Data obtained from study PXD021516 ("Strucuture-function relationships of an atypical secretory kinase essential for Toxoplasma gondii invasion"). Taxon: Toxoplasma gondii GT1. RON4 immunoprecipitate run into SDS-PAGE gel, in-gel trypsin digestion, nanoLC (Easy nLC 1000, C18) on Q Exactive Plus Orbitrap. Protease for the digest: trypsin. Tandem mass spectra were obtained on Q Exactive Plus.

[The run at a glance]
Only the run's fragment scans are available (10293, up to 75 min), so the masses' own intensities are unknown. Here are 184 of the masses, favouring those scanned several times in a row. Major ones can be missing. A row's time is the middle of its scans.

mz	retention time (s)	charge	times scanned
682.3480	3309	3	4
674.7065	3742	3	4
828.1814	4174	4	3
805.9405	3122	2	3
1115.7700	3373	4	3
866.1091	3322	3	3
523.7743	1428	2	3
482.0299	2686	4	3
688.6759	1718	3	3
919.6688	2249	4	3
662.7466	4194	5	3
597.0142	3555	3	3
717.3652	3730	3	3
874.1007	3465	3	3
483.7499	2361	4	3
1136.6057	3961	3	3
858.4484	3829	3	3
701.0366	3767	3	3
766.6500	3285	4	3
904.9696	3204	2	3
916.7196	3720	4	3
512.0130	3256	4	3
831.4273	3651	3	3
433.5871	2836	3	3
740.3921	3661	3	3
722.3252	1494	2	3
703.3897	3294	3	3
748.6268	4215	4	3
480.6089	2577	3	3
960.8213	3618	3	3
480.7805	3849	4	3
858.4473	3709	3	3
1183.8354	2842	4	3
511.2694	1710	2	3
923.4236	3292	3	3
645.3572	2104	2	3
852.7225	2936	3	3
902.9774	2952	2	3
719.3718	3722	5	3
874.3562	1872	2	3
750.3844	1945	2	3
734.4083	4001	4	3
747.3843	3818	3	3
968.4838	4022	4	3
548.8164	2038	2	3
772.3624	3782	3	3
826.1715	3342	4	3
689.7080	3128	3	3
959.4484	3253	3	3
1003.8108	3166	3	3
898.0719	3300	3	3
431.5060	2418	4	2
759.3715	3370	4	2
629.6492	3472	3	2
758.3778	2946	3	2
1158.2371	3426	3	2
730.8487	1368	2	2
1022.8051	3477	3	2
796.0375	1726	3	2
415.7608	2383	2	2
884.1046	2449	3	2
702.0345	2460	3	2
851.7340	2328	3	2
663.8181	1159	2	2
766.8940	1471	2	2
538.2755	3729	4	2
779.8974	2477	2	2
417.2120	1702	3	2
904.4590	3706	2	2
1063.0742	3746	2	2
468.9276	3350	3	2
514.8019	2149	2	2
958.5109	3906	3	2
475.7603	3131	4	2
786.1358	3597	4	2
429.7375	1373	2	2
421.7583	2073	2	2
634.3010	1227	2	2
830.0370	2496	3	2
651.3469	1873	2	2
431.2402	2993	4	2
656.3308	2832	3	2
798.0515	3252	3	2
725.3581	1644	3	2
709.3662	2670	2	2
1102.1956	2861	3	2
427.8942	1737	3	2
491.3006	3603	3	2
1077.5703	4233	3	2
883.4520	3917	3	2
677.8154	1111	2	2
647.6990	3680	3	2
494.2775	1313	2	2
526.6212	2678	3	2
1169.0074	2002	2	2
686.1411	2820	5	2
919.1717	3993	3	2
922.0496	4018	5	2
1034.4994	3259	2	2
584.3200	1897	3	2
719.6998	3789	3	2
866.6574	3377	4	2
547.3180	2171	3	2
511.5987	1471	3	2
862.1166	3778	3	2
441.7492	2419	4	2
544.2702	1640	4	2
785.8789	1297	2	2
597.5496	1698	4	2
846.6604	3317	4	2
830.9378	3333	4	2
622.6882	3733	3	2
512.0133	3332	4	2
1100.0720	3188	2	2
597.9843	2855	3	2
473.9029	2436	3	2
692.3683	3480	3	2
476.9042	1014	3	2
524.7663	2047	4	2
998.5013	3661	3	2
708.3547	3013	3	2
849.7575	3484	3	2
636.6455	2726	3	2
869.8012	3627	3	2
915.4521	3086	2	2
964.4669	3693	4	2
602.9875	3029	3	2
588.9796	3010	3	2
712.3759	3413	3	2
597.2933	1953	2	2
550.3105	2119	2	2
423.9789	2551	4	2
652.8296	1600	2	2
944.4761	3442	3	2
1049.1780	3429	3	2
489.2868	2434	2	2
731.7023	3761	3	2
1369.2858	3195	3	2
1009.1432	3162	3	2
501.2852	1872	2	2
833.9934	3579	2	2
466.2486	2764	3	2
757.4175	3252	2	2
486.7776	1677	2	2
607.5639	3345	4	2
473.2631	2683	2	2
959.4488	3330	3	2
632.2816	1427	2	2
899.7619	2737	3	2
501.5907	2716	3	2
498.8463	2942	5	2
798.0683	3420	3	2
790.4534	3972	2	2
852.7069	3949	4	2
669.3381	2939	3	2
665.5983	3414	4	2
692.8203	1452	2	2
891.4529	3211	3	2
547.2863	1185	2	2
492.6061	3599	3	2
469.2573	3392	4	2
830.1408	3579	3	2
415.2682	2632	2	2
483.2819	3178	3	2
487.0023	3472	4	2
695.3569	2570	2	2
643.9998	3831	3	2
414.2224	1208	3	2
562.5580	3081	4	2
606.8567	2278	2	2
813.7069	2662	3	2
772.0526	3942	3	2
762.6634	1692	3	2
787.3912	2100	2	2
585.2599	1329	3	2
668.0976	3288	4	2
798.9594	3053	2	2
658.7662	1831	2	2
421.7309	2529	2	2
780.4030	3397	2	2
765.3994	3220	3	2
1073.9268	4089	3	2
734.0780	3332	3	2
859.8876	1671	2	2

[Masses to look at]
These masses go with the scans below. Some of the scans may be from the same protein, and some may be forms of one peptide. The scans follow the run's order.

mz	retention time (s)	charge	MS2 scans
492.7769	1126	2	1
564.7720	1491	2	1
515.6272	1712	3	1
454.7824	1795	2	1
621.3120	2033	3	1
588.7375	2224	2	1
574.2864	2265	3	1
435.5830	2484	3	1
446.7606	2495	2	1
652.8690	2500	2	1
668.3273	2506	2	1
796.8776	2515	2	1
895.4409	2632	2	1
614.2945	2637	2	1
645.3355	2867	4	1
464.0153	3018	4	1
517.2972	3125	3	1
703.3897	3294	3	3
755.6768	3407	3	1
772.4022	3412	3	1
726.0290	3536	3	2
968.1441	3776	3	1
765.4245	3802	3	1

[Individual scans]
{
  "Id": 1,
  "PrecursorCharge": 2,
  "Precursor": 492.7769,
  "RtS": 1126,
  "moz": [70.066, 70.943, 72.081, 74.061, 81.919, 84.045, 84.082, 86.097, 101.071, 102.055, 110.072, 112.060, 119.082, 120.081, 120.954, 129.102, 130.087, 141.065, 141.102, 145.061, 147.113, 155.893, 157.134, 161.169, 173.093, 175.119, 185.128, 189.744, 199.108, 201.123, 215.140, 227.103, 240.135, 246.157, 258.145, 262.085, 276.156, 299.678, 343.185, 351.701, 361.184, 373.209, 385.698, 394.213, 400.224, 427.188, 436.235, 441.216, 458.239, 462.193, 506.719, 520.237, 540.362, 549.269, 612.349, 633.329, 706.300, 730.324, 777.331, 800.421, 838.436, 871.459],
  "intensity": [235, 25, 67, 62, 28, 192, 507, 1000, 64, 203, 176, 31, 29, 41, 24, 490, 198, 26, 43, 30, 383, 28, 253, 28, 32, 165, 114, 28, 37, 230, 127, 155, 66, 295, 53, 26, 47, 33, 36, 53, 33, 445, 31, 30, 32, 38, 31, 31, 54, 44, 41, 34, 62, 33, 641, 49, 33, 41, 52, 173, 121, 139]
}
Assignments: immonium L/I (86.10), b6 (612.35), immonium K-NH3 (84.08), y1-H2O (129.10), y3 (373.21), y1 (147.11), a2 (157.13), immonium P (70.07), immonium E (102.06), y1-NH3 (130.09), immonium E-H2O (84.05), y7 (800.42), internal PE (227.10), y8 (871.46), b8 (838.44), b2 (185.13), immonium V (72.08), y2-H2O (258.15), y2 (276.16), internal PE-CO (199.11), y8²⁺ (436.24)
Best hit: LAGVRDPEK (98%)

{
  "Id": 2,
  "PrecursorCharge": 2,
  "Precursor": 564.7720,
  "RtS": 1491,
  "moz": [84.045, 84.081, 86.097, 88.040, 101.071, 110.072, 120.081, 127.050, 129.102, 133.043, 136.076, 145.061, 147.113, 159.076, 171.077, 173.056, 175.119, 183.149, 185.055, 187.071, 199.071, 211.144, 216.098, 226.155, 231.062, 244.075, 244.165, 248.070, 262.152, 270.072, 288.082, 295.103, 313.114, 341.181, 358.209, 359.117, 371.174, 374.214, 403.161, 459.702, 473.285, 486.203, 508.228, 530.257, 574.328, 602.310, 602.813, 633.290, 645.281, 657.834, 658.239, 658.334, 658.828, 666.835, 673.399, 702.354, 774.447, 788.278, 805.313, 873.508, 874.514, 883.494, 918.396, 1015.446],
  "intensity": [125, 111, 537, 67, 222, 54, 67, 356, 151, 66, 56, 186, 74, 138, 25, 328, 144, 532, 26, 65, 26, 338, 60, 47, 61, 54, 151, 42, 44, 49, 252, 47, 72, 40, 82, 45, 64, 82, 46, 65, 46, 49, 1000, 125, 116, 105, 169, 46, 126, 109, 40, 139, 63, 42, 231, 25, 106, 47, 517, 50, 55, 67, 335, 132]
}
Assignments: y9²⁺ (508.23), immonium L/I (86.10), a2 (183.15), y7 (805.31), b2 (211.14), y8 (918.40), internal DG (173.06), internal DGD (288.08), internal DG-CO (145.06), y2 (244.17), y1-H2O (129.10), y9 (1015.45), y6 (645.28), y5 (530.26), immonium K-NH3 (84.08), y3 (358.21), y1 (147.11), immonium D (88.04), immonium C(cam) (133.04), y8²⁺ (459.70), internal PLC(+57.02) (371.17), internal PLC(+57.02)D (486.20), y2-H2O (226.16), y7²⁺ (403.16), y3-NH3 (341.18)
Best hit: IPLC(+57.02)DGDNPK (99%)

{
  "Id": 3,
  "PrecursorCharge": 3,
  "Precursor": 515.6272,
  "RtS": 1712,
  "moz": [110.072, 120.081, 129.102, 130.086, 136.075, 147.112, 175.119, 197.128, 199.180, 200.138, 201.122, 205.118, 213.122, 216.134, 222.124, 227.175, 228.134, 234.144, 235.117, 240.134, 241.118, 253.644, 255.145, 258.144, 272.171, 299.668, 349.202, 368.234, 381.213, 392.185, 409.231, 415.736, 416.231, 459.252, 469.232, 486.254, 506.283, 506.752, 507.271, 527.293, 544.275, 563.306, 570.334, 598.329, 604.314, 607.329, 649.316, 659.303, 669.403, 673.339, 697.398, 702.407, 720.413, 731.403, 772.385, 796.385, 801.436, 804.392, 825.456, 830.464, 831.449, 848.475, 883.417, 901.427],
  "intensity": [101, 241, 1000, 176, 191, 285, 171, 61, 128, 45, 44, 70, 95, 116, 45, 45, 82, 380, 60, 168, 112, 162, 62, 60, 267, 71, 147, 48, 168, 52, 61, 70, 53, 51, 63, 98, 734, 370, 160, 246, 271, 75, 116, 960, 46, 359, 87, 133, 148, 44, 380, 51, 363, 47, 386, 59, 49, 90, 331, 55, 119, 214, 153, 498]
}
Assignments: b6 (598.33), y4 (506.28), b7 (697.40), y6 (720.41), y5 (607.33), b8 (825.46), y2 (272.17), b5 (527.29), y7 (848.48), y1 (175.12), y4²⁺ (253.64), a7 (669.40), b7²⁺ (349.20), y7-NH3 (831.45), a6 (570.33), immonium H (110.07), internal VQ (228.13), b6²⁺ (299.67), y3²⁺ (205.12), y7-H2O²⁺ (415.74), y2-NH3 (255.15), y3 (409.23), internal PH (235.12), y7-H2O (830.46), y6-H2O (702.41), internal VQ-CO (200.14)
Best hit: RAEVAAVQLTPHPR (99%)

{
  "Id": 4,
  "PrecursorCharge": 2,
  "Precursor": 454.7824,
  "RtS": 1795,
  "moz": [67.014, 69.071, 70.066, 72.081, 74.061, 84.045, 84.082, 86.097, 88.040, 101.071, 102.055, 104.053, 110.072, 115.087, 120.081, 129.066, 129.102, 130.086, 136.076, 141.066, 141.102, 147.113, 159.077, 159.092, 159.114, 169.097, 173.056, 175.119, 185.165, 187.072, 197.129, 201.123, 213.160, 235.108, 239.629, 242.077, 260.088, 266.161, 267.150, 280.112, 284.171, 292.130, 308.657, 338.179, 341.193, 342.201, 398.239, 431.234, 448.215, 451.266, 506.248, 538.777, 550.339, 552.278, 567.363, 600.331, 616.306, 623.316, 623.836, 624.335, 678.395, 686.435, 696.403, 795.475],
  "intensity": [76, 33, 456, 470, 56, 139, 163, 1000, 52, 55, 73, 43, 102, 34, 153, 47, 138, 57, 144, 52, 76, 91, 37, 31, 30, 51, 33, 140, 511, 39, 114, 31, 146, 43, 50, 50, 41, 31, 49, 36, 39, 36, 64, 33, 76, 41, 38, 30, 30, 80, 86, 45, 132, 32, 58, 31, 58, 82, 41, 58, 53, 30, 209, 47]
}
Assignments: immonium L/I (86.10), a2 (185.17), immonium V (72.08), y6 (696.40), immonium K-NH3 (84.08), b2 (213.16), immonium E-H2O (84.05), y1-H2O (129.10), y5-NH3 (550.34), immonium H (110.07), y1 (147.11), y3 (341.19), immonium E (102.06), y5 (567.36), y1-NH3 (130.09), y6-H2O (678.40), y7 (795.48), b3 (342.20), y2 (284.17), y7²⁺ (398.24), y2-H2O (266.16)
Best hit: LVELLGHK (99%)

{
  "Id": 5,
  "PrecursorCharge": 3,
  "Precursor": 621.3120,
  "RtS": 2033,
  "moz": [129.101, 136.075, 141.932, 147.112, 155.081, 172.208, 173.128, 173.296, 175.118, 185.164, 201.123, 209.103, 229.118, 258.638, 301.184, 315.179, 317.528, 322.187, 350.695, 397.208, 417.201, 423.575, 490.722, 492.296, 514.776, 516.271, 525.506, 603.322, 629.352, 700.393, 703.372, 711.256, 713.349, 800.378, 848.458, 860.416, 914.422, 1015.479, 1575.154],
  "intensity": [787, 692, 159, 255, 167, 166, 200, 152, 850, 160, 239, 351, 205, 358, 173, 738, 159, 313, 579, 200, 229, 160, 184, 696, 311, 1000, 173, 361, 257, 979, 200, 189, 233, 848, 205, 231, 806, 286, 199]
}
Assignments: b5 (516.27), b7 (700.39), y7 (800.38), y8 (914.42), y1-H2O (129.10), b6²⁺ (315.18), immonium Y (136.08), b7²⁺ (350.70), b5²⁺ (258.64), b2 (209.10), y9 (1015.48), b6 (629.35), y1 (147.11), y6 (713.35), b4 (417.20), y3 (397.21)
Best hit: HAHAVLAFTNSTTNSYK (99%)

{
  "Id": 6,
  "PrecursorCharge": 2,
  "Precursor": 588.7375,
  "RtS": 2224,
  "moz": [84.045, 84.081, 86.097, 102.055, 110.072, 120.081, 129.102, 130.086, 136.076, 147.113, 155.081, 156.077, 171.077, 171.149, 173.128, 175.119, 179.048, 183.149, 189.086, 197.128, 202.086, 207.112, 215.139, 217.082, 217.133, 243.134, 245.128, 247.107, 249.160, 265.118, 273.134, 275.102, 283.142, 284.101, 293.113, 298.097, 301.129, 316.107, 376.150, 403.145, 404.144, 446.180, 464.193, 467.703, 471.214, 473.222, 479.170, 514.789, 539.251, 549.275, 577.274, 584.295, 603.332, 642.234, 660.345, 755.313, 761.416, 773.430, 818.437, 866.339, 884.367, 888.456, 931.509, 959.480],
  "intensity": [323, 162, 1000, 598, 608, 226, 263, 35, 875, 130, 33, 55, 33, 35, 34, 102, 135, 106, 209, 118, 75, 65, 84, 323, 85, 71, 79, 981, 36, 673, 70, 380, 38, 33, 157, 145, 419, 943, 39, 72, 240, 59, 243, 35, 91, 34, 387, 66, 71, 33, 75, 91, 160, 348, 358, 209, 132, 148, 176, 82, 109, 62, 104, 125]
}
Assignments: immonium L/I (86.10), y2 (316.11), immonium Y (136.08), a2 (265.12), immonium H (110.07), a1 (102.06), internal YH (301.13), y3 (479.17), b2-H2O (275.10), y4 (642.23), immonium E-H2O (84.05), internal YYH (464.19), b3-H2O (404.14), y5 (755.31), b2 (293.11), y2-H2O (298.10), y1 (179.05), y6 (884.37), internal EL-CO (215.14), internal LYYH (577.27), internal EL (243.13), internal YH-CO (273.13)
Best hit: EYELYYHC(+57.02) (99%)

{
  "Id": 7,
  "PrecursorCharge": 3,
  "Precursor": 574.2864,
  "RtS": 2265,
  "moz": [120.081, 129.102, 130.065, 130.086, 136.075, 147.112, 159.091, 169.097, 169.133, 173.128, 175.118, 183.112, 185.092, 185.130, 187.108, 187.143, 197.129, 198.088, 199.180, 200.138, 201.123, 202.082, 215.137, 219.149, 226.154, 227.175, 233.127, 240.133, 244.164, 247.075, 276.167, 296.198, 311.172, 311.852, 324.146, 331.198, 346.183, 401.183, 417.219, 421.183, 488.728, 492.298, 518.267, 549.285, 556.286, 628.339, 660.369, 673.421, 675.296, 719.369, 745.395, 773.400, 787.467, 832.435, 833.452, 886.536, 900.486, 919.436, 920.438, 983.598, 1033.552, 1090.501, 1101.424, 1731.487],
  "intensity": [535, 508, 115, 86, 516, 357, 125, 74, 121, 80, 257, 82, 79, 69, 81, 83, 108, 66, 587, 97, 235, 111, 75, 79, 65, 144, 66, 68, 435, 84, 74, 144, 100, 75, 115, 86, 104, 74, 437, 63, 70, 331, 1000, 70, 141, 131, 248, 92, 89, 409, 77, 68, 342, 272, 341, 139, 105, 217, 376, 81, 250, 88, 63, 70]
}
Assignments: y5 (518.27), y4 (417.22), y8 (832.44), y1 (175.12), immonium W (159.09), y3 (346.18), b3-H2O (311.17), b5 (675.30), b9 (1090.50), y7 (745.40), b8²⁺ (488.73), b2-H2O (240.13)
Best hit: KEAC(+57.02)WTISNITAGNR (99%)

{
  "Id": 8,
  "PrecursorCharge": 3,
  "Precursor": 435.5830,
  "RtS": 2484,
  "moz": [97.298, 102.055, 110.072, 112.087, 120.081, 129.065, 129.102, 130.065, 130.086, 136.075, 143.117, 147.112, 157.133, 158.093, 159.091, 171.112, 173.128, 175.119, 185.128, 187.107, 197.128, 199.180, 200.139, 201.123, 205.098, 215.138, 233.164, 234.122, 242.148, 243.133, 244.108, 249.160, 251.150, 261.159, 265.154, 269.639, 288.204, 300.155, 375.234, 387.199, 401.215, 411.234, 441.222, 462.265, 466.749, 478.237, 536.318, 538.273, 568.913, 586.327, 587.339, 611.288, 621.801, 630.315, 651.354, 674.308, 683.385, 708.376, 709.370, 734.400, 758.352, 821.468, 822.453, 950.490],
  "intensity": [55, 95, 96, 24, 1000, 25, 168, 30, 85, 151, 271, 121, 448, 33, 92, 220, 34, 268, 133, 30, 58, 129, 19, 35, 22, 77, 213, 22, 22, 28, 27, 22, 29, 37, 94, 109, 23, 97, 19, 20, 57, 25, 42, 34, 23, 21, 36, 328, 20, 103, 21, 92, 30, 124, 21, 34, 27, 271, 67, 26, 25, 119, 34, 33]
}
Assignments: a2 (157.13), y4 (538.27), y6 (708.38), y1 (175.12), b2 (185.13), y7 (821.47), y4²⁺ (269.64), internal GLE (300.16), immonium H (110.07), immonium E (102.06), y3 (441.22), y1-NH3 (158.09), y7²⁺ (411.23), immonium R-NH3 (112.09), y8-H2O²⁺ (466.75), b3 (242.15), y5 (651.35)
Best hit: ALGLELGLPHER (99%)

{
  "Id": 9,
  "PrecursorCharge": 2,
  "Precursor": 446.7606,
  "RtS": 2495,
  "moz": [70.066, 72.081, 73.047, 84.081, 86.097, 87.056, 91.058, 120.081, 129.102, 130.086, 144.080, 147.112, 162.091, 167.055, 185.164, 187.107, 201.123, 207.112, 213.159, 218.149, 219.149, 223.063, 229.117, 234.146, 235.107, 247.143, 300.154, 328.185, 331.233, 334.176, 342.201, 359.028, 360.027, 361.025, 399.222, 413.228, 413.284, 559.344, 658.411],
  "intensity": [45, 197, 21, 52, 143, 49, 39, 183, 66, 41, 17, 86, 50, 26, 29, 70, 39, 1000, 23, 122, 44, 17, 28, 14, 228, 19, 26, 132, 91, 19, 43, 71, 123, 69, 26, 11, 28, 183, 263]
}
Assignments: a2 (207.11), y6 (658.41), b2 (235.11), immonium V (72.08), immonium F (120.08), y5 (559.34), immonium L/I (86.10), internal VLD (328.19), y2 (218.15), y3 (331.23), y1 (147.11), y1-H2O (129.10), immonium K-NH3 (84.08), internal FV-CO (219.15), internal LDI (342.20), y1-NH3 (130.09), y2-NH3 (201.12), internal VL-CO (185.16), internal LD (229.12), internal DIA (300.15), internal VL (213.16), internal FV (247.14), b3 (334.18)
Best hit: SFVLDIAK (99%)

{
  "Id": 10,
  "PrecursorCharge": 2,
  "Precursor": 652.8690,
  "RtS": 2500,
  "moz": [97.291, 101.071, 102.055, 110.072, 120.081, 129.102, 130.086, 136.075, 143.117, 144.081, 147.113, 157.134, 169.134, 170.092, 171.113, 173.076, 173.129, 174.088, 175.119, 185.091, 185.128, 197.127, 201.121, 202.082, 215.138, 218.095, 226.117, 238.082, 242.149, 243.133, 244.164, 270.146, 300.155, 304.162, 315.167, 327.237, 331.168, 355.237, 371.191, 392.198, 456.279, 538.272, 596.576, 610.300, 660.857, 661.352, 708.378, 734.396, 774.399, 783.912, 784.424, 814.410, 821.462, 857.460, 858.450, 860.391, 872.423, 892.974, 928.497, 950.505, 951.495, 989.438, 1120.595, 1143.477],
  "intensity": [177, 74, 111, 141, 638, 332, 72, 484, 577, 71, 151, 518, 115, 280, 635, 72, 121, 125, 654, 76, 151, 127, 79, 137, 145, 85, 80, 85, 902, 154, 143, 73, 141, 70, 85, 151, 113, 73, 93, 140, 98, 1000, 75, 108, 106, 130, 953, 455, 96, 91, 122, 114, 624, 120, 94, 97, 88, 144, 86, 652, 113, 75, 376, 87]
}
The same neutral mass as scan 8, at another charge and at about the same time. Shared peaks include scan 8's b2, b3, y1, y4, y6 and y7.
Assignments: y4 (538.27), y6 (708.38), b3 (242.15), y1 (175.12), y8 (950.51), internal LG (171.11), y7 (821.46), internal LG-CO (143.12), a2 (157.13), internal LE (243.13), b2 (185.13), a4 (327.24), internal LE-CO (215.14), internal GLE (300.16), immonium H (110.07), immonium E (102.06), b4 (355.24), y2 (304.16)
Best hit: ALGLELGLPHER (99%)

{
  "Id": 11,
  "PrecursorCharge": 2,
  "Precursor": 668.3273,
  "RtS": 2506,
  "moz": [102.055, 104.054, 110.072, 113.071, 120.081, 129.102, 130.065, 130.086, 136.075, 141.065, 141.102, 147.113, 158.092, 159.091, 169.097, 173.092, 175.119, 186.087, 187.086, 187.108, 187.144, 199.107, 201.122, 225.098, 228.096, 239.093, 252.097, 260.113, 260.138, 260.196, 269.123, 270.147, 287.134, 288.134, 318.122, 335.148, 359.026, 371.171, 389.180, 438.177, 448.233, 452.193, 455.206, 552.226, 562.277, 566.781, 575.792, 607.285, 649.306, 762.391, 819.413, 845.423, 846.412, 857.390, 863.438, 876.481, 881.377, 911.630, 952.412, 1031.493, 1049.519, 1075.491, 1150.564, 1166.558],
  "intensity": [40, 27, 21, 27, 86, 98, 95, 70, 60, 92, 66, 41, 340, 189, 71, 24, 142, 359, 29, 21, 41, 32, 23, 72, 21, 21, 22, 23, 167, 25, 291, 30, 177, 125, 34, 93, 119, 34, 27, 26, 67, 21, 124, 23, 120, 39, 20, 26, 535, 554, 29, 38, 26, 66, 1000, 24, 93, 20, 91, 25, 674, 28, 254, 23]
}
Assignments: y7 (863.44), y8 (1049.52), y6 (762.39), y5 (649.31), b2 (186.09), a2 (158.09), b3-H2O (269.12), y9 (1150.56), immonium W (159.09), b3 (287.13), internal TW-CO (260.14), y1 (175.12), internal TW (288.13), b4-H2O (455.21), y4 (562.28), y2 (335.15), y3 (448.23), y9-H2O²⁺ (566.78), y7-H2O (845.42), y2-NH3 (318.12), internal TWT-H2O (371.17), internal TWT (389.18), y7-NH3 (846.41), internal AT (173.09), internal LS (201.12), y9²⁺ (575.79)
Best hit: NATWTLSNLC(+57.02)R (99%)

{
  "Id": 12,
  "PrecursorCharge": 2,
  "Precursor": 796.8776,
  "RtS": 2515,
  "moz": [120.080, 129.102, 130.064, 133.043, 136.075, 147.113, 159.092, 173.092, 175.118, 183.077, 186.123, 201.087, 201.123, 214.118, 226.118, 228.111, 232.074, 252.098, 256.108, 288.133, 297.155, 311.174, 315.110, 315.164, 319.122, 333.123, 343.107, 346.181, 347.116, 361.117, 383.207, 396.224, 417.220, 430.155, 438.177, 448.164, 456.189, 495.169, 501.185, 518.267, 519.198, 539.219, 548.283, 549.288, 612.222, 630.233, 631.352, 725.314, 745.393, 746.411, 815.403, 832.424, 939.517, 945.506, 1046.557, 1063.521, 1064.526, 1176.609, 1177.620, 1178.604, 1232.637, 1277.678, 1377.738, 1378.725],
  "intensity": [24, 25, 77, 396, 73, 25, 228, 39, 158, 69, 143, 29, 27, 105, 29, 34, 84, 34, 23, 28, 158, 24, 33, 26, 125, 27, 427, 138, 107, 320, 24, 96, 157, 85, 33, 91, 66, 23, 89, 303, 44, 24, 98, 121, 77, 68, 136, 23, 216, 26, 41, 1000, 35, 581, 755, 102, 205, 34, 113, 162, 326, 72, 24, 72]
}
Compared with scan 7, this peptide measures about 128.10 Da lighter. Recurring here: that scan's y1, y3, y4, y5, y7 and y8.
Assignments: y8 (832.42), y10 (1046.56), y9 (945.51), b3-H2O (343.11), immonium C(cam) (133.04), y11 (1232.64), b3 (361.12), y5 (518.27), immonium W (159.09), y7 (745.39), y1 (175.12), internal ISN-H2O (297.16), y4 (417.22), y3 (346.18), y6 (631.35), internal C(+57.02)W-CO (319.12), internal C(+57.02)W (347.12), internal C(+57.02)WT (448.16), internal C(+57.02)WT-H2O (430.16), internal AC(+57.02) (232.07), b2-H2O (183.08), b5-H2O (630.23), internal AC(+57.02)WT (519.20), y8-NH3 (815.40), a2 (173.09), b2 (201.09), internal WT (288.13), a3 (333.12), internal IS (201.12), internal ISN (315.16)
Best hit: EAC(+57.02)WTISNITAGNR (99%)

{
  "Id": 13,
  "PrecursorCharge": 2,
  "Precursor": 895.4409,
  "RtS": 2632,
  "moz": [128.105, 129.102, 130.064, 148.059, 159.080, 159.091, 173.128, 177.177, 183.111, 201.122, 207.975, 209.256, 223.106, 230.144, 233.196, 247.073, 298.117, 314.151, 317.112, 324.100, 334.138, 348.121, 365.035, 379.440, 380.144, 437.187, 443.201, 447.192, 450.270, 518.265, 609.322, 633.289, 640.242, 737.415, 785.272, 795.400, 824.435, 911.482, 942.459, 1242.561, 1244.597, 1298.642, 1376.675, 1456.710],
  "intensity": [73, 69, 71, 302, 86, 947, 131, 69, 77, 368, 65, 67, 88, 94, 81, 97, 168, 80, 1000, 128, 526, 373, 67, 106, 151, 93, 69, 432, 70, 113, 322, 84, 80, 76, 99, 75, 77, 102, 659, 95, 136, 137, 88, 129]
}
Assignments: immonium W (159.09), y8 (942.46), y2 (334.14), b4 (447.19), internal TMD (348.12), b2 (201.12), internal PPATIE (609.32), y1 (148.06), y11 (1244.60), a2 (173.13), b14 (1456.71), internal MD (247.07), b6 (633.29), b3-H2O (314.15), b2-H2O (183.11)
Best hit: VTMDVSSKPPATIEWE (90%)

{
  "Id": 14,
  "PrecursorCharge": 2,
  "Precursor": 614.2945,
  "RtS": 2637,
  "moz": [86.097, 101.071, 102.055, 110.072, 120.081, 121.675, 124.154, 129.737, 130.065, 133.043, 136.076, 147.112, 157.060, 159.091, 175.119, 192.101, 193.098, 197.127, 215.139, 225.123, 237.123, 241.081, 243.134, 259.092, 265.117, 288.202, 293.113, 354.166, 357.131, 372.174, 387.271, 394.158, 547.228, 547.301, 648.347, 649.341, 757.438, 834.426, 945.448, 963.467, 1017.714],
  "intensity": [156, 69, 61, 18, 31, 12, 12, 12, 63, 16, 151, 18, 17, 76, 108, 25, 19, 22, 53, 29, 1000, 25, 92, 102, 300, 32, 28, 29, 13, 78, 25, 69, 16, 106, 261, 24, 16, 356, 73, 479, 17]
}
Assignments: a2 (237.12), y7 (963.47), y6 (834.43), b2 (265.12), y5 (648.35), immonium L/I (86.10), immonium Y (136.08), y1 (175.12), y4 (547.30), immonium W (159.09), y7-H2O (945.45), b3 (394.16), immonium E (102.06), y2 (288.20), internal YE (293.11), y3 (387.27), internal WTC(+57.02)V (547.23), immonium C(cam) (133.04)
Best hit: TYEWTC(+57.02)VLR (99%)

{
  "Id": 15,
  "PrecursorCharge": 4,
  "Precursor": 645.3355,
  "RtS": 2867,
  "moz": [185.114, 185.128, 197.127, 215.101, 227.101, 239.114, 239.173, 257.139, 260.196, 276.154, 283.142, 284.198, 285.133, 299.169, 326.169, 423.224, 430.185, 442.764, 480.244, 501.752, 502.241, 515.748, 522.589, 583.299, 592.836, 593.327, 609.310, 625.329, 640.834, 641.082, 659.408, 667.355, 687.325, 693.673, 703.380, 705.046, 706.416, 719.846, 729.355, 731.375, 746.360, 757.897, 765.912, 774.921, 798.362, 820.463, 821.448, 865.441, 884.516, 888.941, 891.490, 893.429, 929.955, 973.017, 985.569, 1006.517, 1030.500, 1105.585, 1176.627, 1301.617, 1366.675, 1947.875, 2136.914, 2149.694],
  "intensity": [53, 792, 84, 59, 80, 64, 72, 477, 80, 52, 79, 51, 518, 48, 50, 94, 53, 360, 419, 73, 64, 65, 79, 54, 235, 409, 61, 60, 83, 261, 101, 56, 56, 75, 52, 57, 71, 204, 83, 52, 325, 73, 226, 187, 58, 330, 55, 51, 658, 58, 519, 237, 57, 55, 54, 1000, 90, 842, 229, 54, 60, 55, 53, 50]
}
Assignments: y10-NH3 (1105.59), y8 (884.52), b2 (285.13), a2 (257.14), y8²⁺ (442.76), b6 (746.36), precursor-NH3⁴⁺ (641.08), b7 (893.43), y14-H2O²⁺ (765.91), b12-H2O²⁺ (719.85), y14²⁺ (774.92), y6 (659.41), b8 (1030.50), precursor-H2O⁴⁺ (640.83), internal PE (227.10), y2 (260.20), internal PQG (283.14), b8²⁺ (515.75), internal TH (239.11), internal PQGTQL (625.33), y9 (985.57), b3-H2O (430.19), internal PEV (326.17), internal GLQ (299.17)
Best hit: HFYGLQFHPEVTHTPQGTQLLK (90%)

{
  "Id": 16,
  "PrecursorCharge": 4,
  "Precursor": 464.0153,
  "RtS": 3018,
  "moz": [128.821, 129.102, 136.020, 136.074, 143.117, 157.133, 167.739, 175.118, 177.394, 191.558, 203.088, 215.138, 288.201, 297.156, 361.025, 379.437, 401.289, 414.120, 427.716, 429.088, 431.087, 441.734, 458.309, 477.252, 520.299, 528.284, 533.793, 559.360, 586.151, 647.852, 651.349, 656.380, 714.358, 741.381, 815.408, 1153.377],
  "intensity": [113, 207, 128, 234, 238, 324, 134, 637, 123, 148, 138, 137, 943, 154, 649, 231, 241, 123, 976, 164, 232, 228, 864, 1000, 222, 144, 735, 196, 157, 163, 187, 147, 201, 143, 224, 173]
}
Assignments: b9²⁺ (477.25), b8²⁺ (427.72), y2 (288.20), y4 (458.31), b10²⁺ (533.79), y1 (175.12), a2 (157.13), y3 (401.29), y5 (559.36), b12²⁺ (647.85), y6-H2O (656.38)
Best hit: AIGDRFHGVLIDTGLLR (99%)

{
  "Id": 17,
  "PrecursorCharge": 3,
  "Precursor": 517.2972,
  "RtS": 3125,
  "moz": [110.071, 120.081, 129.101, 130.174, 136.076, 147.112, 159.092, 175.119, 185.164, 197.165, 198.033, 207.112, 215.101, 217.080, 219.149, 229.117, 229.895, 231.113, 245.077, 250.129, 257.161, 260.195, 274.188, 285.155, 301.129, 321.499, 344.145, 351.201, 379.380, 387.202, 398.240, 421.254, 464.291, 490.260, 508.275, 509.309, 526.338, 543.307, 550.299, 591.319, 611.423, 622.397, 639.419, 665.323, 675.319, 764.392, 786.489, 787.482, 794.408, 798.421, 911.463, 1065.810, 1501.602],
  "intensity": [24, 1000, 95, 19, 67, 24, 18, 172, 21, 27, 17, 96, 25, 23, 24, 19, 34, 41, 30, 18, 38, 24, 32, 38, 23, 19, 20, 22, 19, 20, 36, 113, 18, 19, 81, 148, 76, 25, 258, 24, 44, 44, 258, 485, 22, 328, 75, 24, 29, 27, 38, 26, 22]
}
Assignments: immonium F (120.08), y5 (665.32), y6 (764.39), y4 (550.30), b6 (639.42), y1 (175.12), b5-NH3 (509.31), y3 (421.25), b5 (526.34), b7 (786.49), b6-NH3 (622.40), a6 (611.42), y7 (911.46), y2-NH3 (257.16), internal IGN (285.16), internal IIGN (398.24), y2 (274.19), internal DE (245.08), internal VD (215.10), internal DE-CO (217.08), internal VDE (344.15)
Best hit: KIIGNLFVDEFVR (99%)

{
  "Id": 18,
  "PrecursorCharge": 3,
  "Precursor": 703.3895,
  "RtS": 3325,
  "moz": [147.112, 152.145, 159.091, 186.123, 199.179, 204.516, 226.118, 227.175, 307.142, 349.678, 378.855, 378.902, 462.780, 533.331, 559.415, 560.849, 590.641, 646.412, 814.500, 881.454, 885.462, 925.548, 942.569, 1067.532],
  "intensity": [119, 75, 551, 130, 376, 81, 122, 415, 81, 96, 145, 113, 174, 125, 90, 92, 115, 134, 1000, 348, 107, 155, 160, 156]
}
Assignments: y8 (814.50), immonium W (159.09), b8 (881.45), y9-H2O²⁺ (462.78), y9 (942.57), b9 (1067.53), y9-NH3 (925.55), y6 (646.41), b2 (186.12), y5 (533.33), internal PQ (226.12), y1 (147.11)
Best hit: GKPQPPFEWVQPALTTLAK (90%)

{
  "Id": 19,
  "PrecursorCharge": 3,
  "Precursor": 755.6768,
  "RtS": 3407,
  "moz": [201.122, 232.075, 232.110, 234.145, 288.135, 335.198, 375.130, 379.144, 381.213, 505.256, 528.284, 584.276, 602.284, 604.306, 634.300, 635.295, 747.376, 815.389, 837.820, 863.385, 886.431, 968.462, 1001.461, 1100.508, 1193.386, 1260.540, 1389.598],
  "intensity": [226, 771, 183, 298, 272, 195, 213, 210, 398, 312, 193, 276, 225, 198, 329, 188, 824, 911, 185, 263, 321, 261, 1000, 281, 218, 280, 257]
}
Assignments: y9 (1001.46), y7 (815.39), b2 (232.08), y3 (381.21), y8 (886.43), y2 (234.15), y11 (1260.54), y12 (1389.60), internal SL (201.12), internal C(+57.02)VD (375.13), b3 (379.14), y4 (528.28)
Best hit: AC(+57.02)FPSLSIEC(+57.02)VDASEAFFSK (99%)

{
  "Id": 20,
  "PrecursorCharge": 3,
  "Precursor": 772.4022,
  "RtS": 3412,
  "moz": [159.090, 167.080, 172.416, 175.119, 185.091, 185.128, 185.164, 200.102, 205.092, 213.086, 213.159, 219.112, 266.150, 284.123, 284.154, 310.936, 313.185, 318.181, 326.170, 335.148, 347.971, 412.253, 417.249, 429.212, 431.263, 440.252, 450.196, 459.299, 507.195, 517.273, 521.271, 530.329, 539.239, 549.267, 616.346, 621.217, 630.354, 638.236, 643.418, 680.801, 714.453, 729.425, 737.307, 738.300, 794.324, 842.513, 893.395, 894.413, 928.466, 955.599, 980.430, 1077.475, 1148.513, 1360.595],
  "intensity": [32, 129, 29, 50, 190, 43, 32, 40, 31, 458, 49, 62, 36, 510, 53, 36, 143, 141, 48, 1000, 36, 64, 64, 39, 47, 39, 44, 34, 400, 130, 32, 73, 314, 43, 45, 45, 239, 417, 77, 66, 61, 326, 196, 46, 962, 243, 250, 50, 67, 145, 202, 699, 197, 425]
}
Assignments: y2 (335.15), y7 (794.32), y10 (1077.48), internal PDA (284.12), internal PD (213.09), y13 (1360.60), y5 (638.24), y4 (507.20), b7 (729.43), y10²⁺ (539.24), y8 (893.40), b8 (842.51), b6 (630.35), y9 (980.43), y11 (1148.51), y6 (737.31), internal PS (185.09), b9 (955.60), b3 (313.19), internal AFV (318.18), internal PS-H2O (167.08), y13²⁺ (680.80), internal AFVV (417.25), internal AF (219.11), y1 (175.12), internal VL (213.16), internal LPD (326.17), y5-NH3 (621.22), b2 (185.13), internal AQ (200.10), internal VL-CO (185.16)
Best hit: IAQAFVVLLPDAPSVGVMGDC(+57.02)R (99%)

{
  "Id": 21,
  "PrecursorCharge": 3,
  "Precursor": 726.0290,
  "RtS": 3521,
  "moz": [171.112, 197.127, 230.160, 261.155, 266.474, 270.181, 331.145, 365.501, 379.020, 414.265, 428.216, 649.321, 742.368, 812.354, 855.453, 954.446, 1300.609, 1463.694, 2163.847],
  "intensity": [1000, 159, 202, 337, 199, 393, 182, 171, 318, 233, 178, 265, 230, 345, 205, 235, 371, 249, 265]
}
Assignments: b2 (171.11), b3 (270.18), y12 (1300.61), y14²⁺ (812.35), y3 (261.16), y13 (1463.69), y7 (742.37), y8 (855.45), internal GIC(+57.02) (331.15)
Best hit: VAVLGIC(+57.02)YGMQEIC(+57.02)HALGGK (90%)

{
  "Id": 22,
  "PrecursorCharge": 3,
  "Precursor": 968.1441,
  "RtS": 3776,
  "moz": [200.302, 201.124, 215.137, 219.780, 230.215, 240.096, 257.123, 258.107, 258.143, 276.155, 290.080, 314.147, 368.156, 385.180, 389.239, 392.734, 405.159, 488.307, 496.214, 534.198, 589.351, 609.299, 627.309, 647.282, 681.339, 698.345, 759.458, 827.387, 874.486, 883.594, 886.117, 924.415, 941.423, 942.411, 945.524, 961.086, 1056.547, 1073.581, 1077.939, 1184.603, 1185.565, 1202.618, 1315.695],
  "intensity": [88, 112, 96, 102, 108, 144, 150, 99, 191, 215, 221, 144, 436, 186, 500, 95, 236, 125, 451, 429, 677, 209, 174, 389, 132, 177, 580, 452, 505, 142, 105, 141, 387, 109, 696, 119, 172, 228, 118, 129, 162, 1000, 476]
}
Assignments: y11 (1202.62), y9 (945.52), y5 (589.35), y7 (759.46), y8 (874.49), y3 (389.24), y12 (1315.70), b7 (827.39), b4-H2O (496.21), b3-H2O (368.16), internal PFC(+57.02)E (534.20), internal PFC(+57.02)EL (647.28), b8 (941.42), internal PFC(+57.02) (405.16), y10 (1073.58), internal C(+57.02)E (290.08), y2 (276.16), b5-H2O (609.30), y2-H2O (258.14), internal QQQ (385.18), b6 (698.35), b5 (627.31), y10-NH3 (1056.55), internal QQ (257.12), b2-H2O (240.10), y11-H2O (1184.60), y4 (488.31), internal TV (201.12), b2 (258.11), internal IT (215.14)
Best hit: EQQQLAENPFC(+57.02)ELIEQADGITVIEK (99%)

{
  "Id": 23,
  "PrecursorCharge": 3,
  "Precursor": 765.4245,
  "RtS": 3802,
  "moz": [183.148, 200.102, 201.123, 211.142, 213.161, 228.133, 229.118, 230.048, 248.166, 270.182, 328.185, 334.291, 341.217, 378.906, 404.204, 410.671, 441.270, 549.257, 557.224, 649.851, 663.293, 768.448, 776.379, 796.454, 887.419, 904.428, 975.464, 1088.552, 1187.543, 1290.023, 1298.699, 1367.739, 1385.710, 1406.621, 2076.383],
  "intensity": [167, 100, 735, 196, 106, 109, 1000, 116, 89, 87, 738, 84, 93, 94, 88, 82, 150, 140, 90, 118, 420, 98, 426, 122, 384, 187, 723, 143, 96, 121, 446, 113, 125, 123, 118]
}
Assignments: b2 (229.12), b3 (328.19), a2 (201.12), y9 (975.46), y12 (1298.70), y7 (776.38), y6 (663.29), y8-NH3 (887.42), internal PL (211.14), y8 (904.43), internal PL-CO (183.15), b4 (441.27), y10 (1088.55), y5 (549.26), y13 (1385.71), b8 (796.45), y12²⁺ (649.85), y13-H2O (1367.74), internal LN (228.13), internal LV (213.16), internal QA (200.10), internal VLQ (341.22), internal GVL (270.18)
Best hit: DLVLQAGVLSPLLAQLNDSEAK (99%)

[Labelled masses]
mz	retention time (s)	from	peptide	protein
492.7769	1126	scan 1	LAGVRDPEK	GMP synthase [glutamine-hydrolyzing] (S7WIM0)
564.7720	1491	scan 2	IPLC(+57.02)DGDNPK	Lengsin (S7WJT1)
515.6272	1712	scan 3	RAEVAAVQLTPHPR	Lengsin (S7WJT1)
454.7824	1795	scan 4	LVELLGHK	Importin subunit alpha (A0A125YIC7)
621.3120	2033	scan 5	HAHAVLAFTNSTTNSYK	Lengsin (S7WJT1)
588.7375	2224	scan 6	EYELYYHC(+57.02)	Lengsin (S7WJT1)
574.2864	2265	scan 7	KEAC(+57.02)WTISNITAGNR	Importin subunit alpha (A0A125YIC7)
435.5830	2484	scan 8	ALGLELGLPHER	GMP synthase [glutamine-hydrolyzing] (S7WIM0)
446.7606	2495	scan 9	SFVLDIAK	GMP synthase [glutamine-hydrolyzing] (S7WIM0)
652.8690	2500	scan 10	ALGLELGLPHER	GMP synthase [glutamine-hydrolyzing] (S7WIM0)
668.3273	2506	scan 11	NATWTLSNLC(+57.02)R	Importin subunit alpha (A0A125YIC7)
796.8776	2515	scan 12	EAC(+57.02)WTISNITAGNR	Importin subunit alpha (A0A125YIC7)
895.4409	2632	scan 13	VTMDVSSKPPATIEWE	GMP synthase [glutamine-hydrolyzing] (S7WIM0)
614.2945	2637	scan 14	TYEWTC(+57.02)VLR	GMP synthase [glutamine-hydrolyzing] (S7WIM0)
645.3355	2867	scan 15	HFYGLQFHPEVTHTPQGTQLLK	GMP synthase [glutamine-hydrolyzing] (S7WIM0)
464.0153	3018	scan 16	AIGDRFHGVLIDTGLLR	GMP synthase [glutamine-hydrolyzing] (S7WIM0)
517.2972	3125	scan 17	KIIGNLFVDEFVR	GMP synthase [glutamine-hydrolyzing] (S7WIM0)
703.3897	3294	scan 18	GKPQPPFEWVQPALTTLAK	Importin subunit alpha (A0A125YIC7)
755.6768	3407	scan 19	AC(+57.02)FPSLSIEC(+57.02)VDASEAFFSK	GMP synthase [glutamine-hydrolyzing] (S7WIM0)
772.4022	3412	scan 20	IAQAFVVLLPDAPSVGVMGDC(+57.02)R	GMP synthase [glutamine-hydrolyzing] (S7WIM0)
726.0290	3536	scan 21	VAVLGIC(+57.02)YGMQEIC(+57.02)HALGGK	GMP synthase [glutamine-hydrolyzing] (S7WIM0)
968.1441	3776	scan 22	EQQQLAENPFC(+57.02)ELIEQADGITVIEK	Importin subunit alpha (A0A125YIC7)
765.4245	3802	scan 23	DLVLQAGVLSPLLAQLNDSEAK	Importin subunit alpha (A0A125YIC7)

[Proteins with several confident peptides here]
- Scans 1, 8, 9, 10, 13, 14, 15, 16, 17, 19, 20 and 21: 11 peptides of GMP synthase [glutamine-hydrolyzing] (TGGT1_230450, S7WIM0). These scans cover residues 97-116, 214-243, 290-306, 319-347, 350-362, 429-440, 487-517 and 554-569 of its 569 residues.
- Scans 2, 3, 5 and 6: 4 peptides of Lengsin (TGGT1_273490, S7WJT1). These scans cover residues 316-332, 357-366 and 458-479 of its 479 residues.
- Scans 4, 7, 11, 12, 18, 22 and 23: 7 peptides of Importin subunit alpha (TGGT1_252290, A0A125YIC7). These scans cover residues 206-227, 233-262, 302-309, 357-371 and 460-484 of its 545 residues.